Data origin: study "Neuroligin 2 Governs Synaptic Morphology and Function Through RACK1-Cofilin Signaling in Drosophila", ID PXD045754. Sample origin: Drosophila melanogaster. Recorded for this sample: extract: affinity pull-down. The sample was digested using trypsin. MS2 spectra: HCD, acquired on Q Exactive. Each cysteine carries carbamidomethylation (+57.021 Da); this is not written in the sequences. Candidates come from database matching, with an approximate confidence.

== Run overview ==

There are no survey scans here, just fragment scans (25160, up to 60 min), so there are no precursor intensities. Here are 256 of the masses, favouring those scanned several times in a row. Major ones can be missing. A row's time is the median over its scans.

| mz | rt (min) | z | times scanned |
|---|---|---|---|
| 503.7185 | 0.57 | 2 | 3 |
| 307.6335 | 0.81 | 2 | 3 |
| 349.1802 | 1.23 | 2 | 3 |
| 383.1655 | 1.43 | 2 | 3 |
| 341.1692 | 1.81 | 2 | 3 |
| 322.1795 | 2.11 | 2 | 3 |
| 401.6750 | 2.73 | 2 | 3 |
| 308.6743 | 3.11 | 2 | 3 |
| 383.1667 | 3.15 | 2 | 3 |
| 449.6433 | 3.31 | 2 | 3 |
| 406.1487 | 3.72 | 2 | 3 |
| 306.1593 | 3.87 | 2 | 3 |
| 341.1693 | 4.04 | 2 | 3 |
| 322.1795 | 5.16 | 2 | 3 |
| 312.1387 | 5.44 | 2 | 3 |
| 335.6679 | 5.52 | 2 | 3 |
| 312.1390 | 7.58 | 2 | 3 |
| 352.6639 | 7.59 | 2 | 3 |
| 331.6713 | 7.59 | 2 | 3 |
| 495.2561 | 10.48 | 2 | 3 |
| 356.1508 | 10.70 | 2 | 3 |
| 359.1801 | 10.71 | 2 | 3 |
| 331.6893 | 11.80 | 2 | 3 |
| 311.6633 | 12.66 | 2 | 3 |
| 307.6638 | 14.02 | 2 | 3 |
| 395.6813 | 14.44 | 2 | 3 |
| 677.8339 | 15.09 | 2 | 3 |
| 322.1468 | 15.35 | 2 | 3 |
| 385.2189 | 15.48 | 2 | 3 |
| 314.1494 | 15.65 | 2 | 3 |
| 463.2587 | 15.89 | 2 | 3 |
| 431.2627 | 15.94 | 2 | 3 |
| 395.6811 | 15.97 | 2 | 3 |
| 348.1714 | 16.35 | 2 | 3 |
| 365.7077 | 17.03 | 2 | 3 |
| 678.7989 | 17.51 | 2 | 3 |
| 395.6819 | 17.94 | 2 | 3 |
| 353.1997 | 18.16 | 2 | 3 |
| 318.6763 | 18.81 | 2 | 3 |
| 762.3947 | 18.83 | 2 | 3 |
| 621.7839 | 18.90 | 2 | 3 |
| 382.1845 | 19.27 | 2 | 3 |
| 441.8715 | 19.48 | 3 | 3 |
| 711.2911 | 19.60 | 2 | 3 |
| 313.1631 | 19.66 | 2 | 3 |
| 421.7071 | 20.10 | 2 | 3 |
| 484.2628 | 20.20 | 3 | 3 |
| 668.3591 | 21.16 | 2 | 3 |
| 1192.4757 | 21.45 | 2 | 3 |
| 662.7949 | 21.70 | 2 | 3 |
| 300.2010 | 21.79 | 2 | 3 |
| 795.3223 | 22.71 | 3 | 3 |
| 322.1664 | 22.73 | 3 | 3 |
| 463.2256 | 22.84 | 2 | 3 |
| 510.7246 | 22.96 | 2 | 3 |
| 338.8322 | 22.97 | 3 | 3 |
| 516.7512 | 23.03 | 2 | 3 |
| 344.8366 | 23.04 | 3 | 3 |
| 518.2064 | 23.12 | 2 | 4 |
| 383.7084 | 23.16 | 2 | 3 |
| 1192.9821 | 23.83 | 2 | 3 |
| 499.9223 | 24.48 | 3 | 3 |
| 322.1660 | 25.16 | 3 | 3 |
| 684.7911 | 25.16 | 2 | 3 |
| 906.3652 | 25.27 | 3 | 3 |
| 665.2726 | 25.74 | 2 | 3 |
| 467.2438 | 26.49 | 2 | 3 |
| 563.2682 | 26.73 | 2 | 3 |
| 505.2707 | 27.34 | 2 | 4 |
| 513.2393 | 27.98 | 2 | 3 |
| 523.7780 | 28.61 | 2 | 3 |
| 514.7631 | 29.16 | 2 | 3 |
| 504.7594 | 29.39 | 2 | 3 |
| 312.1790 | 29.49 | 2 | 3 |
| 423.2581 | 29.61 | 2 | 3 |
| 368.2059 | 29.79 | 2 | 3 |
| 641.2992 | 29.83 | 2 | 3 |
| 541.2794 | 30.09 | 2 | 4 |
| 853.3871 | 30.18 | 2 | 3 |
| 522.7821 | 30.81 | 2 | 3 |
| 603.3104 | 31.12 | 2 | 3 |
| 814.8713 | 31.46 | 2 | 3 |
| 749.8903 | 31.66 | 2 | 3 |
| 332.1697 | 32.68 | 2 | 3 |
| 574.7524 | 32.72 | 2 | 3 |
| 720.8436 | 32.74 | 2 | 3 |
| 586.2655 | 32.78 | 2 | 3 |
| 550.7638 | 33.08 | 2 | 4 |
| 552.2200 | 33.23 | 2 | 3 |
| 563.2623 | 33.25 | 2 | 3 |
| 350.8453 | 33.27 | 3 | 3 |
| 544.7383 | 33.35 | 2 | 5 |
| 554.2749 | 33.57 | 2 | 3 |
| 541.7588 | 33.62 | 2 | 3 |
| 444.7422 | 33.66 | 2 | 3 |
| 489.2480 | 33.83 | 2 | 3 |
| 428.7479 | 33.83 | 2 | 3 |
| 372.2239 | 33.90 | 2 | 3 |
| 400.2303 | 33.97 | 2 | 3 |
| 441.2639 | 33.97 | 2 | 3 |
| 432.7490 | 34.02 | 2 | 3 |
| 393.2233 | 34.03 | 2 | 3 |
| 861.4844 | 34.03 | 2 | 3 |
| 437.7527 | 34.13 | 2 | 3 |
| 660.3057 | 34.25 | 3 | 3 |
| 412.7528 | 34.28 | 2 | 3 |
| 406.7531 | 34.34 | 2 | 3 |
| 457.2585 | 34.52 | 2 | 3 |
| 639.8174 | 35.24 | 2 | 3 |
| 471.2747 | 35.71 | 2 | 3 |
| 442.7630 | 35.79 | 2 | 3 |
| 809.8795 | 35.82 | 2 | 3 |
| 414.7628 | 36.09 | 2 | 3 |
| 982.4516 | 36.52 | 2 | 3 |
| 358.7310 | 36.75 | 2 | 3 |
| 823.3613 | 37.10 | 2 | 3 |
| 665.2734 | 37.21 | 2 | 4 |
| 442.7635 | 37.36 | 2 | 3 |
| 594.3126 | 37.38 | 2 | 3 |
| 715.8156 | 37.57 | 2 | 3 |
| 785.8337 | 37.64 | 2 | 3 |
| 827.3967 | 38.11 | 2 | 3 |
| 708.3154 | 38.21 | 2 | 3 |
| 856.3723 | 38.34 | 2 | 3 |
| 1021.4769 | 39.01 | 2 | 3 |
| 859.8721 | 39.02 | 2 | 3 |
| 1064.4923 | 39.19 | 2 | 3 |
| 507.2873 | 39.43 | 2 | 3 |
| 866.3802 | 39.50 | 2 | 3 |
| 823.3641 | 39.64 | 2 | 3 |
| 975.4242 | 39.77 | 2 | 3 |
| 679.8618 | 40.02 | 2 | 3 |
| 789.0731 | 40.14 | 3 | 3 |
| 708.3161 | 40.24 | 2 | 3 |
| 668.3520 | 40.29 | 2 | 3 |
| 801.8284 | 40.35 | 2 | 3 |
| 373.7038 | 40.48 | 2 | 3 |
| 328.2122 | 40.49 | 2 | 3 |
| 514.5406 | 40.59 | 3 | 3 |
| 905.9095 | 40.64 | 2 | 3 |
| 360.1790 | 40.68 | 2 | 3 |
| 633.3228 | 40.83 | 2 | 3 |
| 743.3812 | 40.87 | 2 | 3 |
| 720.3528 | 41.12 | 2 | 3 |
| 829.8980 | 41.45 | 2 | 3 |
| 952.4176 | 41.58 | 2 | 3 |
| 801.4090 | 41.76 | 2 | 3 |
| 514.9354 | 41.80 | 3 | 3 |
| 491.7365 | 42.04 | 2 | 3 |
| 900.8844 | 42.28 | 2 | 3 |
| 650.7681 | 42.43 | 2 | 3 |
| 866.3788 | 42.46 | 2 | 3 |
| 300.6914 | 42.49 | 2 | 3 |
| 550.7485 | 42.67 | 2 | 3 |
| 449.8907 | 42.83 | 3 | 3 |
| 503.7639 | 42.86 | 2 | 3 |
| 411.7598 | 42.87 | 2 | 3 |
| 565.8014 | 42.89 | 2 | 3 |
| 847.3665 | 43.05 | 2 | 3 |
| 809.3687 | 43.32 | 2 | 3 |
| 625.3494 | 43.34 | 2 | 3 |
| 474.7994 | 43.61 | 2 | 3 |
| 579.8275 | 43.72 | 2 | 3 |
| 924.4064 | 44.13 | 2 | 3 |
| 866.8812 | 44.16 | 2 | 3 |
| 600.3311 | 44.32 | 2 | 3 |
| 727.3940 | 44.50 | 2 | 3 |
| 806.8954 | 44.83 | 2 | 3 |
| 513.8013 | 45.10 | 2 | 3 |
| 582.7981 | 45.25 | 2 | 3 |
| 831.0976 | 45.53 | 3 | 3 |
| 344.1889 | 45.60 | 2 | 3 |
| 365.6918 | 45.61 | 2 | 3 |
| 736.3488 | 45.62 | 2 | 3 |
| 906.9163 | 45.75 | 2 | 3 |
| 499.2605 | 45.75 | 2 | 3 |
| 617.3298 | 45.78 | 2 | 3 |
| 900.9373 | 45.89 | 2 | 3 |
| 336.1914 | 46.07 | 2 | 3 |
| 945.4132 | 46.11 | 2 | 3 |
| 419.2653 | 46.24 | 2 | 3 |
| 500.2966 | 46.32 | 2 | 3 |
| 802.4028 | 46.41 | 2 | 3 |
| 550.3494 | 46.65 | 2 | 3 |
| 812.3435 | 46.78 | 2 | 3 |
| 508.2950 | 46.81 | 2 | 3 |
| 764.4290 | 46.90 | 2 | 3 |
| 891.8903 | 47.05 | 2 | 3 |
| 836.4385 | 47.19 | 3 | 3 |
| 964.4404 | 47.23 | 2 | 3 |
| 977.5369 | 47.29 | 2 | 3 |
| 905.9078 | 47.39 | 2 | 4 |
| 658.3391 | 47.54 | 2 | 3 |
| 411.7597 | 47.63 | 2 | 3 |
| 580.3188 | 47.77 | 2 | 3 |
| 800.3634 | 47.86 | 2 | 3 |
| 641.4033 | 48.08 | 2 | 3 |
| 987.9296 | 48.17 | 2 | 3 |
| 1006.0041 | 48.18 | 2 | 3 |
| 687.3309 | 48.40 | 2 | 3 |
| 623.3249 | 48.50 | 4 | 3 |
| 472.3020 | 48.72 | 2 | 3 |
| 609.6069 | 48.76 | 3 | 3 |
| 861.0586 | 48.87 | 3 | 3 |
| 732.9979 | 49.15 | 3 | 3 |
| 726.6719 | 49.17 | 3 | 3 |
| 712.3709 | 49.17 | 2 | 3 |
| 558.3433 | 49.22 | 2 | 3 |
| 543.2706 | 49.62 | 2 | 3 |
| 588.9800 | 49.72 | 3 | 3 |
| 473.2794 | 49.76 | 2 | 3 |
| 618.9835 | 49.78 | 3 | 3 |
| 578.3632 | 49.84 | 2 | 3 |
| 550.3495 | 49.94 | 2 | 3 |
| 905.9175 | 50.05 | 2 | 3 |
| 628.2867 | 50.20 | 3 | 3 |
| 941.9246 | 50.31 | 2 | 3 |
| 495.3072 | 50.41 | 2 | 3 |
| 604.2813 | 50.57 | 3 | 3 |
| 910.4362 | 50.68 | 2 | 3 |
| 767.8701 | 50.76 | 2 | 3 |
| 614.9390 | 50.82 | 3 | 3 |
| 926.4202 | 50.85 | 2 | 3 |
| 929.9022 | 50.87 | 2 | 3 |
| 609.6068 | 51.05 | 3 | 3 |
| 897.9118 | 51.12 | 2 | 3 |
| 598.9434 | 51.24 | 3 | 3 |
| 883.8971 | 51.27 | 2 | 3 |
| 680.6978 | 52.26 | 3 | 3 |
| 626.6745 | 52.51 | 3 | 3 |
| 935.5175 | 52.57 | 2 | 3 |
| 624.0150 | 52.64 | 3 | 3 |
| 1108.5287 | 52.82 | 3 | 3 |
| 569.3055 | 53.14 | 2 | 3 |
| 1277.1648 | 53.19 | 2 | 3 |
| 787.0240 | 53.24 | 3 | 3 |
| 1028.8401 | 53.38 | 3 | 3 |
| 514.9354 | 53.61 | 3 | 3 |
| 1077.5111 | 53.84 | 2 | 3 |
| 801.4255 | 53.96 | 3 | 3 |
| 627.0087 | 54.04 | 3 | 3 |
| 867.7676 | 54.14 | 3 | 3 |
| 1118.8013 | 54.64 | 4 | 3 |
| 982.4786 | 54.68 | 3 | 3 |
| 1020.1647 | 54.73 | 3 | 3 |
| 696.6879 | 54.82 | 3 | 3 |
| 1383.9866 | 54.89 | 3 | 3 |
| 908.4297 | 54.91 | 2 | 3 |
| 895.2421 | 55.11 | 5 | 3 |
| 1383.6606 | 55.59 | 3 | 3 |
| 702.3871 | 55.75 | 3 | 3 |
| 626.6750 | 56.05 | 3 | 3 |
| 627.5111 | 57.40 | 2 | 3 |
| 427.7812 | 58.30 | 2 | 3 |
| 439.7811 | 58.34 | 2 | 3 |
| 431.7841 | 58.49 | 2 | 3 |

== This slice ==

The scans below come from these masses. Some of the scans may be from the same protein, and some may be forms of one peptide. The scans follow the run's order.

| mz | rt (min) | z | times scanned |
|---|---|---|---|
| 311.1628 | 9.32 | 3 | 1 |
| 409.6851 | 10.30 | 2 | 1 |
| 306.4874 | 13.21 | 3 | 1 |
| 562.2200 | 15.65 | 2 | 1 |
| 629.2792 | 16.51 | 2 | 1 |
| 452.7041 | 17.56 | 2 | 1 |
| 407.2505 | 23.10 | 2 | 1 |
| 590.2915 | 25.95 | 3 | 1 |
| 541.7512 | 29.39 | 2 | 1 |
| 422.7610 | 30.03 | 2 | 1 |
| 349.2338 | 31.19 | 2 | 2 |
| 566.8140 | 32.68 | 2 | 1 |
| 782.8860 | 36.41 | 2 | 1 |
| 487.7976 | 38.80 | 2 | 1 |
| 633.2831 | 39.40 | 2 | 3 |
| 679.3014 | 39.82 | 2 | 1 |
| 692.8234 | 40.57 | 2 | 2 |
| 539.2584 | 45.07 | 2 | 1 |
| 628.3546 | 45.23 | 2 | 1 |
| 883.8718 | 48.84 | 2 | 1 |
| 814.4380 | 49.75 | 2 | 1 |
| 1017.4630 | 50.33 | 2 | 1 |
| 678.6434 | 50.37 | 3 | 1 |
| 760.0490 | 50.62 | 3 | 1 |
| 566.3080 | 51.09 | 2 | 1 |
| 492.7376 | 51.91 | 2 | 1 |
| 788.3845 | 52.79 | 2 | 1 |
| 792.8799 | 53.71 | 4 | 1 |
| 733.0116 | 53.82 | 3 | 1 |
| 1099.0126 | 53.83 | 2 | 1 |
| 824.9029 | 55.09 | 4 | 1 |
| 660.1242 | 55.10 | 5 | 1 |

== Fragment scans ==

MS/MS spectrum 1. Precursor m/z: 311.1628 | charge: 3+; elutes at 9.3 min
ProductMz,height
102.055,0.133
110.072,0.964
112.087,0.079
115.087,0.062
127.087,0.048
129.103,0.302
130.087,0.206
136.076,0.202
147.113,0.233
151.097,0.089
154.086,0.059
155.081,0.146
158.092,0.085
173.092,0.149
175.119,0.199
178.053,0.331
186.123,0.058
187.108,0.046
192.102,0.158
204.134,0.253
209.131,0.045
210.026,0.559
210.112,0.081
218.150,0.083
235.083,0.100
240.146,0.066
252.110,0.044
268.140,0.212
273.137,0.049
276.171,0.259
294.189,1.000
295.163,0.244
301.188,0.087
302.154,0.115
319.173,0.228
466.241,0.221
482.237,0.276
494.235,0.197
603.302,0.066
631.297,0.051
Interpretation: [Gln->pyro-Glu]-QRPEHPGK
Assignment confidence: 0.99
Also possible: nothing close
From: ATP synthase subunit b, mitochondrial (ATPsynB, Q94516)
Assignments:
- y1, 147.113
- y2, 204.134
- y3, 301.188
- y3^2, 151.097
- b2, 268.140
- b4, 494.235
- b5, 631.297
- y1-H2O, 129.103
- y1-NH3, 130.087
- y2-H2O, 186.123
- y2-NH3, 187.108
- a2, 240.146
- a5, 603.302
- precursor^2, 466.241
- imm(E), 102.055
- imm(H), 110.072
- imm(R-NH3), 112.087

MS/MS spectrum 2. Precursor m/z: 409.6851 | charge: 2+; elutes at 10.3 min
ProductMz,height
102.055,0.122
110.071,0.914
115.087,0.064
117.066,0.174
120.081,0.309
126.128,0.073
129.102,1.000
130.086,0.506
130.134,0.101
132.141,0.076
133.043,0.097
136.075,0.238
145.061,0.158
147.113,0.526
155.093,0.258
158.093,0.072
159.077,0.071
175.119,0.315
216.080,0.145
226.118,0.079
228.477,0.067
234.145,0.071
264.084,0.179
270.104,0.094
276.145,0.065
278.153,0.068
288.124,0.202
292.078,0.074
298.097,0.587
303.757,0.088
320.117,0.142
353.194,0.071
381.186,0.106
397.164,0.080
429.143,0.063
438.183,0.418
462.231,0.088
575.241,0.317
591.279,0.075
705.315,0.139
Interpretation: SGVHCMK
Assignment confidence: 0.99
Also possible: nothing close
From: Profilin (chic, P25843)
Assignments:
- y1, 147.113
- y2, 278.153
- y3, 438.183
- y4, 575.241
- y4^2, 288.124
- b2, 145.061
- b4, 381.186
- y1-H2O, 129.102
- y1-NH3, 130.086
- b3-H2O, 226.118
- a2, 117.066
- a4, 353.194
- internal CM-CO, 264.084
- internal HC-CO, 270.104
- internal CM, 292.078
- internal HC, 298.097
- internal VHC, 397.164
- imm(H), 110.071
- imm(C(cam)), 133.043

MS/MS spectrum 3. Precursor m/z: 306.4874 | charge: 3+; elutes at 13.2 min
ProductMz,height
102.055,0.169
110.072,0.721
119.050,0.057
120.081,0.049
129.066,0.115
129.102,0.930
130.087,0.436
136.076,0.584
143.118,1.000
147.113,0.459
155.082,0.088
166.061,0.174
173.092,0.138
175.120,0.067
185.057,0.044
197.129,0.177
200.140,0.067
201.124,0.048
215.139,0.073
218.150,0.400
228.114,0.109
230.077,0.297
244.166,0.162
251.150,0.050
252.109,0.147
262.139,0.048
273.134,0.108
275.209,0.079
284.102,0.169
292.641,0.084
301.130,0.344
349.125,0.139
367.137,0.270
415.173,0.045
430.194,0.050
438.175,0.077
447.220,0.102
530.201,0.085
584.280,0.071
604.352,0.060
Interpretation: GIYHNDAK
Assignment confidence: 0.98
Also possible: nothing close
From: Arginine kinase 1 (Argk1, P48610)
Assignments:
- y1, 147.113
- y2, 218.150
- y4, 447.220
- y5, 584.280
- y5^2, 292.641
- y1-H2O, 129.102
- y1-NH3, 130.087
- y2-H2O, 200.140
- y2-NH3, 201.124
- y4-NH3, 430.194
- a2, 143.118
- internal ND, 230.077
- internal HN, 252.109
- internal YH-CO, 273.134
- internal YH, 301.130
- internal HND, 367.137
- internal YHN, 415.173
- internal HNDA, 438.175
- internal YHND, 530.201
- imm(H), 110.072
- imm(Y), 136.076

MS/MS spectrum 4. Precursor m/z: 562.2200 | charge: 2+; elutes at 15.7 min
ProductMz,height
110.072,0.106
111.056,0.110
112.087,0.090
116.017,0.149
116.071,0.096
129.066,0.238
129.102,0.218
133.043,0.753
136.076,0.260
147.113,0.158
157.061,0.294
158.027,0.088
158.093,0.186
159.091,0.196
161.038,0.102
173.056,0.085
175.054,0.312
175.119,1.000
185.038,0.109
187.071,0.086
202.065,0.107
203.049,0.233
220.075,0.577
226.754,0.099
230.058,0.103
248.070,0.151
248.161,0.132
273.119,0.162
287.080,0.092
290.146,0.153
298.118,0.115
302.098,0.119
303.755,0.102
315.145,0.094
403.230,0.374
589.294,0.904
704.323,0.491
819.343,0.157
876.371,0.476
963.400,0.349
Interpretation: CSGDDGELDR
Assignment confidence: 0.99
Also possible: nothing close
From: Cystatin-like protein (Cys, P23779)
Assignments:
- y1, 175.119
- y2, 290.146
- y3, 403.230
- y5, 589.294
- y6, 704.323
- y7, 819.343
- y8, 876.371
- y9, 963.400
- b2, 248.070
- y1-NH3, 158.093
- y2-NH3, 273.119
- b2-H2O, 230.058
- b3-H2O, 287.080
- a1, 133.043
- a2, 220.075
- internal GD, 173.056
- internal GE, 187.071
- internal DGE, 302.098
- imm(R-NH3), 112.087

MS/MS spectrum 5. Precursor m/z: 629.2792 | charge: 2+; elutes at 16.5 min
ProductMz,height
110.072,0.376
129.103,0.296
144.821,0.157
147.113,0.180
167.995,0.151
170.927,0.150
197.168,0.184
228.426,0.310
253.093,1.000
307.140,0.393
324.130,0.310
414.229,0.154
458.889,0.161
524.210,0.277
Interpretation: DHAAELANECK
Assignment confidence: 0.99
Also possible: nothing close
From: General odorant-binding protein 19d (Obp19d, P54192)
Assignments:
- y1, 147.113
- y2, 307.140
- b2, 253.093
- b3, 324.130
- b5, 524.210
- y1-H2O, 129.103
- imm(H), 110.072

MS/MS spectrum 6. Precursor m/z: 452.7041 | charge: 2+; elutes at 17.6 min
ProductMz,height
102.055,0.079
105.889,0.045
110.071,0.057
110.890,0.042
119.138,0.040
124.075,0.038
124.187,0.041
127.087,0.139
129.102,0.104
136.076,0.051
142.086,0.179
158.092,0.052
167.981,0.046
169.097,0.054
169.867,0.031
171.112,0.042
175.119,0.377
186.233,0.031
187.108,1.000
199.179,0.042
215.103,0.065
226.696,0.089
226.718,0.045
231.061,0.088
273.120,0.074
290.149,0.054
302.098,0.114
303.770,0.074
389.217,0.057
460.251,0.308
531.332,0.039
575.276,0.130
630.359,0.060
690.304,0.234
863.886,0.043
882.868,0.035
Interpretation: DVDDAVDR
Assignment confidence: 0.99
Also possible: nothing close
From: LD30995p (Dmel\CG10098, Q9VI64)
Assignments:
- y1, 175.119
- y2, 290.149
- y3, 389.217
- y4, 460.251
- y5, 575.276
- y6, 690.304
- b2, 215.103
- y1-NH3, 158.092
- y2-NH3, 273.120
- a2, 187.108
- internal AV, 171.112
- internal DD, 231.061
- internal DDA, 302.098

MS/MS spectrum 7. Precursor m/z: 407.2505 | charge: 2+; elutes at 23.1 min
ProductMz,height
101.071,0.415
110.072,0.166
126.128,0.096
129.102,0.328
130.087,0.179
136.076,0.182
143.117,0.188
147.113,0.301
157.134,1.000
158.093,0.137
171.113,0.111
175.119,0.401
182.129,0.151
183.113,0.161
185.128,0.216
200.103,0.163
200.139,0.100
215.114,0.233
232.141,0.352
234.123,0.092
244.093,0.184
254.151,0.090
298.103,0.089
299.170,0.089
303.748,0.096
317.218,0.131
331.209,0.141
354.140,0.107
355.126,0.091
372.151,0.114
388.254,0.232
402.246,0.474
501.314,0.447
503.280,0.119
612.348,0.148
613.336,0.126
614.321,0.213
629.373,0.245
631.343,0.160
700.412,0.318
Interpretation: LGQLVAGR
Assignment confidence: 0.85
Also possible: nothing close
From: HDC08136 (HDC08136, Q6ILX9)
Assignments:
- y1, 175.119
- y2, 232.141
- y4, 402.246
- y7, 700.412
- b2, 171.113
- b3, 299.170
- y1-NH3, 158.093
- y2-NH3, 215.114
- a2, 143.117
- imm(Q), 101.071

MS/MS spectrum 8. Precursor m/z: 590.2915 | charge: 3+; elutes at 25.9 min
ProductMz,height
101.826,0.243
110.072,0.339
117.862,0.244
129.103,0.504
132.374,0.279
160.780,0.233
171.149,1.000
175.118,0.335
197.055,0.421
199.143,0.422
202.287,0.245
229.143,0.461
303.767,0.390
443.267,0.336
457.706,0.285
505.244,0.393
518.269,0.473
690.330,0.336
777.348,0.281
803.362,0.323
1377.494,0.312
Interpretation: VVVNDLGGTHSGDGASQR
Assignment confidence: 0.90
Also possible: nothing close
From: Peroxisomal multifunctional enzyme type 2 (Mfe2, Q9VXJ0)
Assignments:
- y1, 175.118
- y5, 518.269
- y8, 777.348
- y9^2, 457.706
- b2, 199.143
- a2, 171.149
- imm(H), 110.072

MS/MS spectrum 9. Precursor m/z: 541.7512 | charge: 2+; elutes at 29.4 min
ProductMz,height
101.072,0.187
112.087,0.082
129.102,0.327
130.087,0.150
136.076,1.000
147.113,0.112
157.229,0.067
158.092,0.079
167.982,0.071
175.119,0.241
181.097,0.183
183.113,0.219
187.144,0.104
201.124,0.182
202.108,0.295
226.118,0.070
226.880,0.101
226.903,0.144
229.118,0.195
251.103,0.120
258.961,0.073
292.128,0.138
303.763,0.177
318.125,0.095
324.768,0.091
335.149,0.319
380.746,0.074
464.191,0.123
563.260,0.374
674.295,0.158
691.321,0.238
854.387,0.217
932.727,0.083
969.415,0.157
Interpretation: LDYQVECR
Assignment confidence: 0.99
Also possible: nothing close
From: ATP synthase subunit b, mitochondrial (ATPsynB, Q94516)
Assignments:
- y1, 175.119
- y2, 335.149
- y3, 464.191
- y4, 563.260
- y5, 691.321
- y6, 854.387
- y7, 969.415
- b2, 229.118
- y1-NH3, 158.092
- y2-NH3, 318.125
- y5-NH3, 674.295
- a2, 201.124
- internal YQ, 292.128
- imm(Q), 101.072
- imm(R-NH3), 112.087
- imm(Y), 136.076

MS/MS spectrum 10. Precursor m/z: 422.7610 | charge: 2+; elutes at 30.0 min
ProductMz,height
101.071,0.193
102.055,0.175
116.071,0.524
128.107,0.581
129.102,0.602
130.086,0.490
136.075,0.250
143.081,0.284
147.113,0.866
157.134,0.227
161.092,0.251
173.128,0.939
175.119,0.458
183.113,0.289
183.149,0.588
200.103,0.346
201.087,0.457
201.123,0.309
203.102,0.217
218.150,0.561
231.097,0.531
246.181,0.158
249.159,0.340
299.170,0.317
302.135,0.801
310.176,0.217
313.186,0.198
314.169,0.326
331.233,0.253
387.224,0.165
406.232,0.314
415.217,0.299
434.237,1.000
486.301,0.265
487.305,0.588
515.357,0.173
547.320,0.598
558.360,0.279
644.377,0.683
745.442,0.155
Interpretation: VTEALIAK
Assignment confidence: 0.95
Also possible: nothing close
From: Odorant-binding protein 44a, isoform A (Obp44a, Q7K084)
Assignments:
- y1, 147.113
- y2, 218.150
- y3, 331.233
- y5, 515.357
- y7, 745.442
- b2, 201.123
- y1-H2O, 129.102
- y1-NH3, 130.086
- b2-H2O, 183.113
- a2, 173.128
- internal TEA, 302.135
- internal EAL, 314.169
- internal TEAL, 415.217
- imm(E), 102.055

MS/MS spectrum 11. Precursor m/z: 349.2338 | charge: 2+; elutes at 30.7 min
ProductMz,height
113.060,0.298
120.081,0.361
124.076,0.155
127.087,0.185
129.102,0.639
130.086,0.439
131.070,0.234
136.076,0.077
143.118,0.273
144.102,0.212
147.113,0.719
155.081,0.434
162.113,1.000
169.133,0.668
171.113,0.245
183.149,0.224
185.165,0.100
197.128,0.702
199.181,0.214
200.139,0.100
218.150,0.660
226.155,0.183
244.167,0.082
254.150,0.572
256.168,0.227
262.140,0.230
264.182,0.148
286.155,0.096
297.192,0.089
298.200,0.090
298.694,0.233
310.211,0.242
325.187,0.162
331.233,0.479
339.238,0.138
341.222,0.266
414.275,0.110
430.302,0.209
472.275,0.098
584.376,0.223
Interpretation: LGPVIAK
Assignment confidence: 0.99
Also possible: nothing close
From: ATP synthase subunit b, mitochondrial (ATPsynB, Q94516)
Assignments:
- y1, 147.113
- y2, 218.150
- y3, 331.233
- y4, 430.302
- y5^2, 264.182
- y6, 584.376
- b2, 171.113
- y1-H2O, 129.102
- y1-NH3, 130.086
- y2-H2O, 200.139
- a2, 143.118
- internal GPV, 254.150
- internal PVI, 310.211

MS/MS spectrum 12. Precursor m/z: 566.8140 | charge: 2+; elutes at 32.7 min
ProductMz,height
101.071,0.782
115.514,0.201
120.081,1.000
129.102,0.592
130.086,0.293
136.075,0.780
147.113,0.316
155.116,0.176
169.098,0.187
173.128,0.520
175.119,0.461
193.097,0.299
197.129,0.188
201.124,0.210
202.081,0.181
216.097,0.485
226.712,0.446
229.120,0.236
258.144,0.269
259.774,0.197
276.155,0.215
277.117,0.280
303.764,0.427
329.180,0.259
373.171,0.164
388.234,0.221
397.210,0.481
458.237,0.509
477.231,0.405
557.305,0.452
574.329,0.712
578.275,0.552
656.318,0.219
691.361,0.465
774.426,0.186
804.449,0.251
Interpretation: LSQLLTSNEK
Assignment confidence: 0.99
Also possible: nothing close
From: Kinesin light chain (Klc, P46824)
Assignments:
- y1, 147.113
- y2, 276.155
- y4, 477.231
- y5, 578.275
- y6, 691.361
- y7, 804.449
- b2, 201.124
- b3, 329.180
- y1-H2O, 129.102
- y1-NH3, 130.086
- y2-H2O, 258.144
- y3-NH3, 373.171
- y8-NH3^2, 458.237
- a2, 173.128
- imm(Q), 101.071

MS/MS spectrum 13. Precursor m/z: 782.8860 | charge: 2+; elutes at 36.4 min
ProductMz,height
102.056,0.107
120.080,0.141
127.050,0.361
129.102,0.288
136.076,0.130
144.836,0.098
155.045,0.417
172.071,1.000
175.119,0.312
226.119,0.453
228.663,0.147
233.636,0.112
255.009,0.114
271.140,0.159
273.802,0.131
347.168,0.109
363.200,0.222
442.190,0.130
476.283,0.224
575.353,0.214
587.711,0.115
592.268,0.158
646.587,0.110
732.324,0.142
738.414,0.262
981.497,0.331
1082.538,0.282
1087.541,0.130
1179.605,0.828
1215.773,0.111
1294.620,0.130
Interpretation: GNVDPTNEYVISTR
Assignment confidence: 0.99
Also possible: nothing close
From: Arginine kinase 1 (Argk1, P48610)
Assignments:
- y1, 175.119
- y3, 363.200
- y4, 476.283
- y5, 575.353
- y6, 738.414
- y8, 981.497
- y9, 1082.538
- y10, 1179.605
- y11, 1294.620
- b2, 172.071
- b3, 271.140
- b2-NH3, 155.045
- internal PTNE, 442.190
- imm(E), 102.056
- imm(Y), 136.076

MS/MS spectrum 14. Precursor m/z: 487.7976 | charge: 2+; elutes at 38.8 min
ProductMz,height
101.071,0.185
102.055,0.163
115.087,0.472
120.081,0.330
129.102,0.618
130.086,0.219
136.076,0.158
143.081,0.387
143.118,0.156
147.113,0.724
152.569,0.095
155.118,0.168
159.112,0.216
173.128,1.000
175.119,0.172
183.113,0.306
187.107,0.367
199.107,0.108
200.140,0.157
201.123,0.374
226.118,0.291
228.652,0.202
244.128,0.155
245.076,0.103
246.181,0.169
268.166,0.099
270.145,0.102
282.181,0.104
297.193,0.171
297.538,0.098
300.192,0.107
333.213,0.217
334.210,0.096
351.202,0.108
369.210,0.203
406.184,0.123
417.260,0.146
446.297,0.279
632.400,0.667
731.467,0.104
Interpretation: AATVSVLSVK
Assignment confidence: 0.99
Also possible: nothing close
From: LD30995p (Dmel\CG10098, Q9VI64)
Assignments:
- y1, 147.113
- y2, 246.181
- y3, 333.213
- y4, 446.297
- y6, 632.400
- y7, 731.467
- b2, 143.081
- b3, 244.128
- y1-H2O, 129.102
- y1-NH3, 130.086
- b3-H2O, 226.118
- a2, 115.087
- internal SVL-H2O, 282.181
- internal SVL, 300.192

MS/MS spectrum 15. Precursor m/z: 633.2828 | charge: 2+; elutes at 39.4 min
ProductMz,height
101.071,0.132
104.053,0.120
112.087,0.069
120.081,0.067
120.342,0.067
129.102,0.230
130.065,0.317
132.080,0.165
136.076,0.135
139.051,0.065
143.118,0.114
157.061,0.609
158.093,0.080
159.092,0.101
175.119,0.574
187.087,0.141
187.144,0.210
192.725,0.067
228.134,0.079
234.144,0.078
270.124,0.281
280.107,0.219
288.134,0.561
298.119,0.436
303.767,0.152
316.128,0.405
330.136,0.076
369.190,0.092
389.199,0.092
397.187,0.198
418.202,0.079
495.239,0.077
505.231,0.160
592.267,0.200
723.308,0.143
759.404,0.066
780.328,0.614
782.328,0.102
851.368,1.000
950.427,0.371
Interpretation: no peptide assigned

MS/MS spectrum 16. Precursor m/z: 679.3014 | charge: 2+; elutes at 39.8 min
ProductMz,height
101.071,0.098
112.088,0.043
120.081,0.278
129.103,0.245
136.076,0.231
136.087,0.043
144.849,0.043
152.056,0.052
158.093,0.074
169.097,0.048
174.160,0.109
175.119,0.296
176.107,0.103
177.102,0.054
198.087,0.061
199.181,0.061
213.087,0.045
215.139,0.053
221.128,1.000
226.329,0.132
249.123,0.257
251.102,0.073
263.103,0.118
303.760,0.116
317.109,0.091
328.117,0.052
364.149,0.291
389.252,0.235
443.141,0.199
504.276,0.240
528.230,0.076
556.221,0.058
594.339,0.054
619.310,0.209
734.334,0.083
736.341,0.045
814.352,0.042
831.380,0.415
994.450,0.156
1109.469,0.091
Interpretation: TFDYPDDDITR
Assignment confidence: 0.99
Also possible: nothing close
From: Odorant-binding protein 44a, isoform A (Obp44a, Q7K084)
Assignments:
- y1, 175.119
- y3, 389.252
- y4, 504.276
- y5, 619.310
- y6, 734.334
- y7, 831.380
- y8, 994.450
- y9, 1109.469
- b2, 249.123
- b3, 364.149
- y1-NH3, 158.093
- y7-NH3, 814.352
- a2, 221.128
- internal PD, 213.087
- internal IT, 215.139
- internal FD, 263.103
- internal PDDD, 443.141
- internal PDDDI, 556.221
- imm(R-NH3), 112.088
- imm(F), 120.081
- imm(Y), 136.076

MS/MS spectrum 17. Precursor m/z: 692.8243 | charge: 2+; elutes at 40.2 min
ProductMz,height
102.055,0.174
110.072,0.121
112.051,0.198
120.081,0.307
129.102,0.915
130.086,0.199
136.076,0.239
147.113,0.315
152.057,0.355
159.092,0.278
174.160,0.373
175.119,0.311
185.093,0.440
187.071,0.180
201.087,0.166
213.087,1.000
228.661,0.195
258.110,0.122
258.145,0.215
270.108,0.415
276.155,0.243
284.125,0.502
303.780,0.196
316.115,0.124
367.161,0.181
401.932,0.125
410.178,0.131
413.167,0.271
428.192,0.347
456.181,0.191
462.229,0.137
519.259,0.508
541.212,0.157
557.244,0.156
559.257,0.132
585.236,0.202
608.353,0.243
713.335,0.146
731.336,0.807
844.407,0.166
Interpretation: PDAEQLPDGWEK
Assignment confidence: 0.99
Also possible: nothing close
From: Putative peptidyl-prolyl cis-trans isomerase dodo (dod, P54353)
Assignments:
- y1, 147.113
- y2, 276.155
- y3, 462.229
- y4, 519.259
- y6, 731.336
- b2, 213.087
- b3, 284.125
- b4, 413.167
- y1-H2O, 129.102
- y1-NH3, 130.086
- y2-H2O, 258.145
- y6-H2O, 713.335
- a2, 185.093
- internal DA, 187.071
- internal AE, 201.087
- internal EQ, 258.110
- internal PDG, 270.108
- internal DAE, 316.115
- imm(E), 102.055
- imm(W), 159.092

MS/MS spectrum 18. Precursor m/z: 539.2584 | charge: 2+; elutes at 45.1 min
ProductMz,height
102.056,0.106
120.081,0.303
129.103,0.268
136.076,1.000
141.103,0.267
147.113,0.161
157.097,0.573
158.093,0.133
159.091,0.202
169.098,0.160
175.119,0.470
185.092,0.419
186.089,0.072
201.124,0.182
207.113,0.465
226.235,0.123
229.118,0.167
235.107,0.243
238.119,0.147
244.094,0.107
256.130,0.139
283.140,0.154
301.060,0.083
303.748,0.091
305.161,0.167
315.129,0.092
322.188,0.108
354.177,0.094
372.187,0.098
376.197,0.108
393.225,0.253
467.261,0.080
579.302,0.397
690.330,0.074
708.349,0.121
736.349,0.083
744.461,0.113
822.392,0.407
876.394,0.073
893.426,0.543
Interpretation: SPANEWAFR
Assignment confidence: 0.99
Also possible: nothing close
From: Odorant-binding protein 44a, isoform A (Obp44a, Q7K084)
Assignments:
- y1, 175.119
- y2, 322.188
- y3, 393.225
- y4, 579.302
- y5, 708.349
- y6, 822.392
- y7, 893.426
- b2, 185.092
- b3, 256.130
- y1-NH3, 158.093
- y2-NH3, 305.161
- y3-NH3, 376.197
- y5-H2O, 690.330
- y7-NH3, 876.394
- b3-H2O, 238.119
- a2, 157.097
- internal PA-CO, 141.103
- internal PA, 169.098
- internal AN, 186.089
- internal NE, 244.094
- internal PAN, 283.140
- internal ANE, 315.129
- imm(E), 102.056
- imm(F), 120.081
- imm(W), 159.091

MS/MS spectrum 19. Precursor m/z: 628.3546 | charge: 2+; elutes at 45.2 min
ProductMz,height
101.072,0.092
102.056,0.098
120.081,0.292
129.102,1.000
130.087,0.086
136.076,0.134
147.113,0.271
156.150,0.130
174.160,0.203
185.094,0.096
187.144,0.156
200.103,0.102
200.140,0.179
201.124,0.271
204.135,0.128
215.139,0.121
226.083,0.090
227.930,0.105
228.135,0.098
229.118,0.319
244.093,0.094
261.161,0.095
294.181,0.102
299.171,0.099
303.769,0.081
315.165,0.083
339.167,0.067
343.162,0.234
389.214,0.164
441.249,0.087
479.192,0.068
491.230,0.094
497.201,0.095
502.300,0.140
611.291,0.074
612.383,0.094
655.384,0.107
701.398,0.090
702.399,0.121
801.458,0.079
Interpretation: VENLVAQLGQGK
Assignment confidence: 0.99
Also possible: nothing close
From: Odorant-binding protein 44a, isoform A (Obp44a, Q7K084)
Assignments:
- y1, 147.113
- y2, 204.135
- y4, 389.214
- y5, 502.300
- y7, 701.398
- b2, 229.118
- b3, 343.162
- y1-H2O, 129.102
- y1-NH3, 130.087
- a2, 201.124
- a3, 315.165
- internal VAQ, 299.171
- imm(Q), 101.072
- imm(E), 102.056

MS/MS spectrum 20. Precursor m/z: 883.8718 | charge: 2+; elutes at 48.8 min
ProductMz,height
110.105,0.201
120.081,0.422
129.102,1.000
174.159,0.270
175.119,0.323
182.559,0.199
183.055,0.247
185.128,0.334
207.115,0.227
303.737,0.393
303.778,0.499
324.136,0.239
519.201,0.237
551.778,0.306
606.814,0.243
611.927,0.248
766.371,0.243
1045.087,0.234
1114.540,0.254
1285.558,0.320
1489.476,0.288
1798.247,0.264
Interpretation: no reliable match

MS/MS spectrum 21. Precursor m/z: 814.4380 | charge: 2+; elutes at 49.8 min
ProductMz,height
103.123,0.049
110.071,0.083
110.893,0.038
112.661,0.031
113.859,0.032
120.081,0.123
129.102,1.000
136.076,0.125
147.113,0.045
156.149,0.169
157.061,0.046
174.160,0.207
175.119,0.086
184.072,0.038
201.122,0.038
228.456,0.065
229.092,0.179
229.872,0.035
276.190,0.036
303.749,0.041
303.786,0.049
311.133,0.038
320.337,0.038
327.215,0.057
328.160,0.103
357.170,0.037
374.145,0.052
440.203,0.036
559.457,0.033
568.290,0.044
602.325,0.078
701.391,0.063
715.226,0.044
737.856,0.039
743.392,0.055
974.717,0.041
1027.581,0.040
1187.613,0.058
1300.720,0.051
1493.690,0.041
Interpretation: NNVLCNVIVPTAASR
Assignment confidence: 0.90
Also possible: nothing close
From: Peroxisomal multifunctional enzyme type 2 (Mfe2, Q9VXJ0)
Assignments:
- y1, 175.119
- y6, 602.325
- y7, 701.391
- y10, 1027.581
- y11, 1187.613
- b2, 229.092
- b3, 328.160
- b3-NH3, 311.133
- internal CNV, 374.145

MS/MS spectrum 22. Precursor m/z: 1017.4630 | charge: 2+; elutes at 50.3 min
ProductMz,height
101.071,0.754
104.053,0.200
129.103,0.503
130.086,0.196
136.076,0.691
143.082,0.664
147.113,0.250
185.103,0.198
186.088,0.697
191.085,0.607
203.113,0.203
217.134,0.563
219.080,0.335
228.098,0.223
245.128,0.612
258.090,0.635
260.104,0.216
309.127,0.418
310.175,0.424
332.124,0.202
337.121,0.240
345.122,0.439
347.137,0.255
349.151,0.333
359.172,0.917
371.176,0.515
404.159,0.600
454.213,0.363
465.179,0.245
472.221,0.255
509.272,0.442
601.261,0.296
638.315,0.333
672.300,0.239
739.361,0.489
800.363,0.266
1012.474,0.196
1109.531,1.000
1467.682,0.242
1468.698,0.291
Interpretation: SMQGYPFNPCLTEAQYK
Assignment confidence: 0.99
Also possible: nothing close
From: Arginine kinase 1 (Argk1, P48610)
Assignments:
- y1, 147.113
- y2, 310.175
- y4, 509.272
- y5, 638.315
- y6, 739.361
- y8, 1012.474
- y9, 1109.531
- y12, 1467.682
- b2, 219.080
- b3, 347.137
- b4, 404.159
- y1-H2O, 129.103
- y1-NH3, 130.086
- a2, 191.085
- internal QGY, 349.151
- internal PFN, 359.172
- internal PCL, 371.176
- internal PCLT, 472.221
- internal PCLTE, 601.261
- internal PCLTEA, 672.300
- imm(Q), 101.071
- imm(M), 104.053
- imm(Y), 136.076

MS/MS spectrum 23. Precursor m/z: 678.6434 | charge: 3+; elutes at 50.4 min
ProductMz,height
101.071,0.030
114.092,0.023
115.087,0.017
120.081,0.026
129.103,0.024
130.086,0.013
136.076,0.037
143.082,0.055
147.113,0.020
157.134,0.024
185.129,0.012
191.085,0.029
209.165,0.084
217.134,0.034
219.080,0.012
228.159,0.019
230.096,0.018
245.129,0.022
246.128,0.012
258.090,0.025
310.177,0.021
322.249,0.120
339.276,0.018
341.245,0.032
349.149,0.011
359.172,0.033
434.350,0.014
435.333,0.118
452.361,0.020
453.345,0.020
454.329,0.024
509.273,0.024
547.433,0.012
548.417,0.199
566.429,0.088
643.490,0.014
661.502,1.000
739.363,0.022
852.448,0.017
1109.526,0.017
Same neutral mass as scan 22, in a different charge state and at about the same time. The peaks in common include that scan's b2, y1, y2, y4, y6 and y9.
Interpretation: SMQGYPFNPCLTEAQYK
Assignment confidence: 0.90
Also possible: nothing close
From: Arginine kinase 1 (Argk1, P48610)
Assignments:
- y1, 147.113
- y2, 310.177
- y4, 509.273
- y6, 739.363
- y7, 852.448
- y9, 1109.526
- b2, 219.080
- y1-H2O, 129.103
- y1-NH3, 130.086
- a2, 191.085
- imm(Q), 101.071
- imm(F), 120.081
- imm(Y), 136.076

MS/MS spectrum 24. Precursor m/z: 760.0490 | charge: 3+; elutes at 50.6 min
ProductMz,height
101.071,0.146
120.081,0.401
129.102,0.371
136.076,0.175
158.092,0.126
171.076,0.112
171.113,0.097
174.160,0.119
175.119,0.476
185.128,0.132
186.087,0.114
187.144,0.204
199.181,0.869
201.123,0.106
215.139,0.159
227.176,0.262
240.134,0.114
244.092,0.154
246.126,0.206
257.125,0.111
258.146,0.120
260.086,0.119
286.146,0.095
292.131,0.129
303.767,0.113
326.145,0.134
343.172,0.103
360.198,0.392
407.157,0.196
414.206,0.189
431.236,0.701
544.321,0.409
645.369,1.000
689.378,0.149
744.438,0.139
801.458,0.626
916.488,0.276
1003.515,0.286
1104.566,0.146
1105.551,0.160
Interpretation: LISGFDQQDGLTSN[Deamidated]GVTLAGQR
Assignment confidence: 0.99
Also possible: nothing close
From: Profilin (chic, P25843)
Assignments:
- y1, 175.119
- y3, 360.198
- y4, 431.236
- y5, 544.321
- y6, 645.369
- y7, 744.438
- y8, 801.458
- y9, 916.488
- y10, 1003.515
- y11, 1104.566
- b2, 227.176
- y1-NH3, 158.092
- y3-NH3, 343.172
- y4-NH3, 414.206
- a2, 199.181
- internal GL, 171.113
- internal LA, 185.128
- internal GQ, 186.087
- internal LT-CO, 187.144
- internal IS, 201.123
- internal LT, 215.139
- internal ISG-H2O, 240.134
- internal DQ, 244.092
- internal QQ, 257.125
- internal ISG, 258.146
- internal SN[Deamidated]G, 260.086
- internal SGF, 292.131
- internal SGFD, 407.157
- imm(Q), 101.071
- imm(F), 120.081

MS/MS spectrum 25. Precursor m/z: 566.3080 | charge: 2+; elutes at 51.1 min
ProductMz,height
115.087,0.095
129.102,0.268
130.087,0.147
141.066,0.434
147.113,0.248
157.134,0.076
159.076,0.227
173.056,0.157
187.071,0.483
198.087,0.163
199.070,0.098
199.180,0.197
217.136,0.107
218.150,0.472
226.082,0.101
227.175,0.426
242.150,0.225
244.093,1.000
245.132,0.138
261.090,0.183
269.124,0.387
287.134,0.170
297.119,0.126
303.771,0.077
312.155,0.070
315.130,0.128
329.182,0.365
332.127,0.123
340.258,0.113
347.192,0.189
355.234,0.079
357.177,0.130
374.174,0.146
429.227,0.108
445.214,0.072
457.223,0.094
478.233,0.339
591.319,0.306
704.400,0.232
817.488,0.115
Interpretation: ADGALLLMEAK
Assignment confidence: 0.99
Also possible: nothing close
From: ATP synthase subunit b, mitochondrial (ATPsynB, Q94516)
Assignments:
- y1, 147.113
- y2, 218.150
- y3, 347.192
- y4, 478.233
- y5, 591.319
- y6, 704.400
- y7, 817.488
- b2, 187.071
- b3, 244.093
- b4, 315.130
- y1-H2O, 129.102
- y1-NH3, 130.087
- y3-H2O, 329.182
- b3-H2O, 226.082
- b4-H2O, 297.119
- a2, 159.076
- a4, 287.134
- internal DG, 173.056
- internal LL-CO, 199.180
- internal LM-CO, 217.136
- internal LL, 227.175
- internal GAL, 242.150
- internal LM, 245.132
- internal ME, 261.090
- internal MEA, 332.127
- internal LLL, 340.258
- internal GALL, 355.234
- internal DGAL, 357.177
- internal LME, 374.174
- internal LMEA, 445.214

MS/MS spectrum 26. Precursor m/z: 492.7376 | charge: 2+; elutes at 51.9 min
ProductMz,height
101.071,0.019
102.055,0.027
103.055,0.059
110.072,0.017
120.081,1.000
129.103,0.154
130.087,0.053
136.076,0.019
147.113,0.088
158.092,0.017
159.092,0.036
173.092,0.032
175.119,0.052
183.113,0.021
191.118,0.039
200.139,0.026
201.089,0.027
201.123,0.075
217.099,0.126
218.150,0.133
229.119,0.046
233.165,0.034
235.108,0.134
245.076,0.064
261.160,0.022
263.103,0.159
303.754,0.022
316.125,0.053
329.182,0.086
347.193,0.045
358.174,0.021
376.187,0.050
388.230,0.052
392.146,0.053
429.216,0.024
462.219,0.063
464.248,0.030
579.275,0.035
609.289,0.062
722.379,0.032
Interpretation: FDLFDEAK
Assignment confidence: 0.99
Also possible: nothing close
From: Odorant-binding protein 44a, isoform A (Obp44a, Q7K084)
Assignments:
- y1, 147.113
- y2, 218.150
- y3, 347.193
- y4, 462.219
- y5, 609.289
- y6, 722.379
- b2, 263.103
- b3, 376.187
- y1-H2O, 129.103
- y1-NH3, 130.087
- y2-H2O, 200.139
- y2-NH3, 201.123
- y3-H2O, 329.182
- b3-H2O, 358.174
- a2, 235.108
- internal EA-CO, 173.092
- internal EA, 201.089
- internal DL, 229.119
- internal LF-CO, 233.165
- internal DE, 245.076
- internal LF, 261.160
- internal FDE, 392.146
- imm(E), 102.055
- imm(F), 120.081

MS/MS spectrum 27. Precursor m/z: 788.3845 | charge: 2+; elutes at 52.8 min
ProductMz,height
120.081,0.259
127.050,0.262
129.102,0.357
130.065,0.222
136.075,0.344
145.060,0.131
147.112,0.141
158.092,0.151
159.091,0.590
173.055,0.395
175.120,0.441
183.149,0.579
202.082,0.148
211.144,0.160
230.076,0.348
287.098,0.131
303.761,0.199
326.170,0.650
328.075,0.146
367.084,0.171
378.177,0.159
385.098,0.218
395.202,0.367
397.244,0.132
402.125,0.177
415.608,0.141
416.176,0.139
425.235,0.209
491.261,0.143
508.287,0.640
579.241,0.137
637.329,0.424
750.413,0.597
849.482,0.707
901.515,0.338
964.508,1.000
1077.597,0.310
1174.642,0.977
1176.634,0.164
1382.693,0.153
Interpretation: GDNDPIDVIEIGYR
Assignment confidence: 0.99
Also possible: nothing close
From: Inorganic pyrophosphatase (Nurf-38, O77460)
Assignments:
- y1, 175.120
- y3, 395.202
- y4, 508.287
- y5, 637.329
- y6, 750.413
- y7, 849.482
- y8, 964.508
- y9, 1077.597
- y10, 1174.642
- b2, 173.055
- b3, 287.098
- b4, 402.125
- y1-NH3, 158.092
- y3-NH3, 378.177
- y4-NH3, 491.261
- b4-NH3, 385.098
- a2, 145.060
- internal PI-CO, 183.149
- internal DN-CO, 202.082
- internal PI, 211.144
- internal DN, 230.076
- internal DPI, 326.170
- imm(Y), 136.075

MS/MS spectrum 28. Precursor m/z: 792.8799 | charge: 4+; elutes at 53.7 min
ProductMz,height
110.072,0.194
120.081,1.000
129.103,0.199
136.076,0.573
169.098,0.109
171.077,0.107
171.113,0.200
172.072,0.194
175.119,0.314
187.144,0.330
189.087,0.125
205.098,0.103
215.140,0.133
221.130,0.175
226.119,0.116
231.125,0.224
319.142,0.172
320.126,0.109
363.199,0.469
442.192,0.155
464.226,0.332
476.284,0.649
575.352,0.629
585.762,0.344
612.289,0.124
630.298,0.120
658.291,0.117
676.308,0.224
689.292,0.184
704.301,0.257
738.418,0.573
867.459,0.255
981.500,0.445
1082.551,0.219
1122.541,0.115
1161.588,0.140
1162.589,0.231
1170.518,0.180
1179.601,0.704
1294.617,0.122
Compared with scan 13, the neutral mass is about 1603.73 Da heavier. Shared peaks include scan 13's y3, y4, y5, y6, y8, y9, y10 and y11.
Interpretation: TDKHPASNFGDVSTFGNVDPTNEYVISTR
Assignment confidence: 0.90
Also possible: nothing close
From: Arginine kinase 1 (Argk1, P48610)
Assignments:
- y1, 175.119
- y3, 363.199
- y4, 476.284
- y5, 575.352
- y6, 738.418
- y7, 867.459
- y8, 981.500
- y9, 1082.551
- y10, 1179.601
- y11, 1294.617
- b11, 1170.518
- b11^2, 585.762
- y10-H2O, 1161.588
- b4-H2O, 464.226
- a2, 189.087
- internal PA, 169.098
- internal GN, 172.072
- internal FG, 205.098
- internal NFG, 319.142
- internal FGD, 320.126
- internal PTNE, 442.192
- imm(H), 110.072
- imm(F), 120.081
- imm(Y), 136.076

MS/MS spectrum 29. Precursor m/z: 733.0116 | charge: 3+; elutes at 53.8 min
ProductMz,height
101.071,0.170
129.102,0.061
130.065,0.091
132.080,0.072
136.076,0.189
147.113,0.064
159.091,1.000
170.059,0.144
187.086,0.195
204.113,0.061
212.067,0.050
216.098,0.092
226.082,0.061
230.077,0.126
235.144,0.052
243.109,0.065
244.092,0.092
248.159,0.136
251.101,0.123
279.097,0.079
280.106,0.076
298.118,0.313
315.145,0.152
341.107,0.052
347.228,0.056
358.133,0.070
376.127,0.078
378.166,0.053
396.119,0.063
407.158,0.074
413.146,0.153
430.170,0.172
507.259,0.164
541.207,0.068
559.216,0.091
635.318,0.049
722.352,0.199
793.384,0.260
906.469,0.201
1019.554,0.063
Interpretation: [Acetyl]-SWQDYVDNQLLASQCVTK
Assignment confidence: 0.99
Also possible: nothing close
From: Profilin (chic, P25843)
Assignments:
- y1, 147.113
- y2, 248.159
- y3, 347.228
- y4, 507.259
- y5, 635.318
- y6, 722.352
- y7, 793.384
- y8, 906.469
- y9, 1019.554
- b4, 559.216
- y1-H2O, 129.102
- b2-H2O, 298.118
- b4-H2O, 541.207
- internal SQ, 216.098
- internal DN, 230.077
- internal NQ, 243.109
- internal QD, 244.092
- internal DY-CO, 251.101
- internal DY, 279.097
- internal WQ, 315.145
- internal DNQ, 358.133
- internal SQC, 376.127
- internal DYV, 378.166
- internal QDY, 407.158
- internal WQD, 430.170
- imm(Q), 101.071
- imm(Y), 136.076
- imm(W), 159.091

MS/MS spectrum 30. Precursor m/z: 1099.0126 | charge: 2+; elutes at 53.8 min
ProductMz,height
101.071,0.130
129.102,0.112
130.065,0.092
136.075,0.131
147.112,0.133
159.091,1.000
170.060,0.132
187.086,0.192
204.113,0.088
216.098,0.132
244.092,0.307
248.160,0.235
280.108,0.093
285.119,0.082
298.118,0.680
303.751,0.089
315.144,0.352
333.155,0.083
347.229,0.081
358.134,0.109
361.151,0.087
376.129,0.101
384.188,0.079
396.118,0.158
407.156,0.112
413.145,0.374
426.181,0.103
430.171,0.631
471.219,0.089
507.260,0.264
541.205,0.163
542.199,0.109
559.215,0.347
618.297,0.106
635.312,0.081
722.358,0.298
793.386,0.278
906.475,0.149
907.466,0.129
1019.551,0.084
Same neutral mass as scan 29, in a different charge state and at about the same time. Recurring here: that scan's y2, y3, y4, y5, y6, y7, y8 and y9.
Interpretation: [Acetyl]-SWQDYVDNQLLASQCVTK
Assignment confidence: 0.99
Also possible: nothing close
From: Profilin (chic, P25843)
Assignments:
- y1, 147.112
- y2, 248.160
- y3, 347.229
- y4, 507.260
- y5, 635.312
- y6, 722.358
- y7, 793.386
- y8, 906.475
- y9, 1019.551
- b4, 559.215
- y1-H2O, 129.102
- y5-NH3, 618.297
- b2-H2O, 298.118
- b3-H2O, 426.181
- b4-H2O, 541.205
- internal SQ, 216.098
- internal QD, 244.092
- internal WQ, 315.144
- internal DNQ, 358.134
- internal CVT, 361.151
- internal SQC, 376.129
- internal QDY, 407.156
- internal WQD, 430.171
- internal DNQL, 471.219
- imm(Q), 101.071
- imm(Y), 136.075
- imm(W), 159.091

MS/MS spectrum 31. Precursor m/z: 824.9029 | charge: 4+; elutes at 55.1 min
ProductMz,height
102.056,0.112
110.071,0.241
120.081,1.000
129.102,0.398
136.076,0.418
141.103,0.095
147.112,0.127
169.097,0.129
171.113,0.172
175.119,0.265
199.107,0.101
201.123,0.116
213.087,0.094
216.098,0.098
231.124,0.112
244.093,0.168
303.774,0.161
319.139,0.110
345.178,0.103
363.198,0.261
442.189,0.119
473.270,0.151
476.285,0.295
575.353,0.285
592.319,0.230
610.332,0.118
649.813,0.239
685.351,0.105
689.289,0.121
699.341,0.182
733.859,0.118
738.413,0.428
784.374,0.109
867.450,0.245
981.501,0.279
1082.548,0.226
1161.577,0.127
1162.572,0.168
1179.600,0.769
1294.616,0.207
Against scan 28, the neutral mass is about 128.09 Da heavier. Shared peaks include that scan's y4, y5, y6, y7, y8, y9, y10 and y11. Moved by the same mass, divided by the ion's charge: scan 28's b11^2 to 649.813 (b12^2 here).
Interpretation: KTDKHPASNFGDVSTFGNVDPTNEYVISTR
Assignment confidence: 0.99
Also possible: nothing close
From: Arginine kinase 1 (Argk1, P48610)
Assignments:
- y1, 175.119
- y3, 363.198
- y4, 476.285
- y5, 575.353
- y6, 738.413
- y7, 867.450
- y8, 981.501
- y9, 1082.548
- y10, 1179.600
- y11, 1294.616
- b3, 345.178
- b4, 473.270
- b5, 610.332
- b12^2, 649.813
- b13^2, 699.341
- y10-H2O, 1161.577
- y10-NH3, 1162.572
- b5-H2O, 592.319
- b14-H2O^2, 733.859
- b15-H2O^2, 784.374
- internal PA-CO, 141.103
- internal PA, 169.097
- internal PT-CO, 171.113
- internal PT, 199.107
- internal IS, 201.123
- internal DP, 213.087
- internal TN, 216.098
- internal NE, 244.093
- internal NFG, 319.139
- imm(E), 102.056
- imm(H), 110.071
- imm(F), 120.081
- imm(Y), 136.076

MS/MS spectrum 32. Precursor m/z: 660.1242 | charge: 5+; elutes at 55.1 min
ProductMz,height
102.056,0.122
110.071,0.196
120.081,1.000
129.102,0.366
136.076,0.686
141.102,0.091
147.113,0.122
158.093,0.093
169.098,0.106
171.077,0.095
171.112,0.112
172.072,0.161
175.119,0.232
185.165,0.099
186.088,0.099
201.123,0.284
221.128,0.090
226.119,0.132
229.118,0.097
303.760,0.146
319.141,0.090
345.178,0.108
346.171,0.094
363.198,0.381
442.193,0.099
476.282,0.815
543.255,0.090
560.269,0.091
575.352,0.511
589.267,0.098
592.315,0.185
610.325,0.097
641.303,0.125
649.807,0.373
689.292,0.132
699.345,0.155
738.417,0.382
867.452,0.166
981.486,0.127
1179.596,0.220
The same neutral mass as scan 31, in a different charge state and at about the same time. The peaks in common include scan 31's y1, y3, y4, y5, y6, y7, y8 and y10.
Interpretation: KTDKHPASNFGDVSTFGNVDPTNEYVISTR
Assignment confidence: 0.90
Also possible: nothing close
From: Arginine kinase 1 (Argk1, P48610)
Assignments:
- y1, 175.119
- y3, 363.198
- y4, 476.282
- y5, 575.352
- y6, 738.417
- y7, 867.452
- y8, 981.486
- y10, 1179.596
- b3, 345.178
- b5, 610.325
- b12^2, 649.807
- b13^2, 699.345
- y1-NH3, 158.093
- y3-NH3, 346.171
- b5-H2O, 592.315
- b12-NH3^2, 641.303
- internal PA-CO, 141.102
- internal PA, 169.098
- internal GN, 172.072
- internal IS, 201.123
- internal NFG, 319.141
- internal PTNE, 442.193
- imm(E), 102.056
- imm(H), 110.071
- imm(F), 120.081
- imm(Y), 136.076

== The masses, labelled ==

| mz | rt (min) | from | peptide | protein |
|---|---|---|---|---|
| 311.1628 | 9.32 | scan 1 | [Gln->pyro-Glu]-QRPEHPGK | ATPsynB |
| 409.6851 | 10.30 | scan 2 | SGVHCMK | chic |
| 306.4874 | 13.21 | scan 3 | GIYHNDAK | Argk1 |
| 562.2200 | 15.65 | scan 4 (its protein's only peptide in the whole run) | CSGDDGELDR | Cys (rests on one peptide) |
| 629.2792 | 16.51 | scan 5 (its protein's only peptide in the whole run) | DHAAELANECK | Obp19d (rests on one peptide) |
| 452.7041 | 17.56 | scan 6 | DVDDAVDR | LD30995p (Q9VI64) |
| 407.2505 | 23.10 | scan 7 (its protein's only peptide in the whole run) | LGQLVAGR | HDC08136 (Q6ILX9) (rests on one peptide) |
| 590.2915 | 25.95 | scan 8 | VVVNDLGGTHSGDGASQR | Mfe2 |
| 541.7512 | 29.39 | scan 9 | LDYQVECR | ATPsynB |
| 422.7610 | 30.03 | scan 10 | VTEALIAK | Obp44a |
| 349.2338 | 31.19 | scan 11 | LGPVIAK | ATPsynB |
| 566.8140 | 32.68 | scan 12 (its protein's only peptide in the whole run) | LSQLLTSNEK | Klc (rests on one peptide) |
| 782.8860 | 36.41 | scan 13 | GNVDPTNEYVISTR | Argk1 |
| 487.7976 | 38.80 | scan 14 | AATVSVLSVK | LD30995p (Q9VI64) |
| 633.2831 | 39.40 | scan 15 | unknown | - |
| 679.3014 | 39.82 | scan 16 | TFDYPDDDITR | Obp44a |
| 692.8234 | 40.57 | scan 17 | PDAEQLPDGWEK | dod |
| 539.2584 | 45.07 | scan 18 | SPANEWAFR | Obp44a |
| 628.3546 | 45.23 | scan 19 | VENLVAQLGQGK | Obp44a |
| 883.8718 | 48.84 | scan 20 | unknown | - |
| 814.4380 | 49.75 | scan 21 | NNVLCNVIVPTAASR | Mfe2 |
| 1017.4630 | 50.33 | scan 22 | SMQGYPFNPCLTEAQYK | Argk1 |
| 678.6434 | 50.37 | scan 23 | SMQGYPFNPCLTEAQYK | Argk1 |
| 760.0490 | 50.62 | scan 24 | LISGFDQQDGLTSN[Deamidated]GVTLAGQR | chic |
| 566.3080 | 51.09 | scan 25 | ADGALLLMEAK | ATPsynB |
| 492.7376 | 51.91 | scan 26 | FDLFDEAK | Obp44a |
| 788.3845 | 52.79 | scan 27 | GDNDPIDVIEIGYR | Nurf-38 |
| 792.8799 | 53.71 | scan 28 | TDKHPASNFGDVSTFGNVDPTNEYVISTR | Argk1 |
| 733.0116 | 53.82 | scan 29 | [Acetyl]-SWQDYVDNQLLASQCVTK | chic |
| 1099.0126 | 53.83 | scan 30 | [Acetyl]-SWQDYVDNQLLASQCVTK | chic |
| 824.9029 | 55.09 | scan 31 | KTDKHPASNFGDVSTFGNVDPTNEYVISTR | Argk1 |
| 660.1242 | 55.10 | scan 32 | KTDKHPASNFGDVSTFGNVDPTNEYVISTR | Argk1 |

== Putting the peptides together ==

- Scans 1, 9, 11 and 25: 4 peptides of ATP synthase subunit b, mitochondrial (ATPsynB, Q94516). These scans cover residues 36-43, 106-112, 150-160 and 187-194 of its 243 residues.
- Scans 2, 24, 29 and 30: 3 peptides of Profilin (chic, P25843). These scans cover residues 2-19, 46-67 and 85-91 of its 126 residues.
- Scans 3, 13, 22, 23, 28, 31 and 32: 5 peptides of Arginine kinase 1 (Argk1, P48610). These scans cover residues 95-124, 130-146 and 209-216 of its 356 residues.
- Scans 6 and 14: 2 peptides of LD30995p (Dmel\CG10098, Q9VI64). These scans cover residues 120-127 and 244-253 of its 353 residues.
- Scans 8 and 21: 2 peptides of Peroxisomal multifunctional enzyme type 2 (Mfe2, Q9VXJ0). These scans cover residues 39-56 and 188-202 of its 598 residues.
- Scans 10, 16, 18, 19 and 26: 5 peptides of Odorant-binding protein 44a, isoform A (Obp44a, Q7K084). These scans cover residues 42-49, 52-62, 72-79, 83-94 and 115-123 of its 143 residues.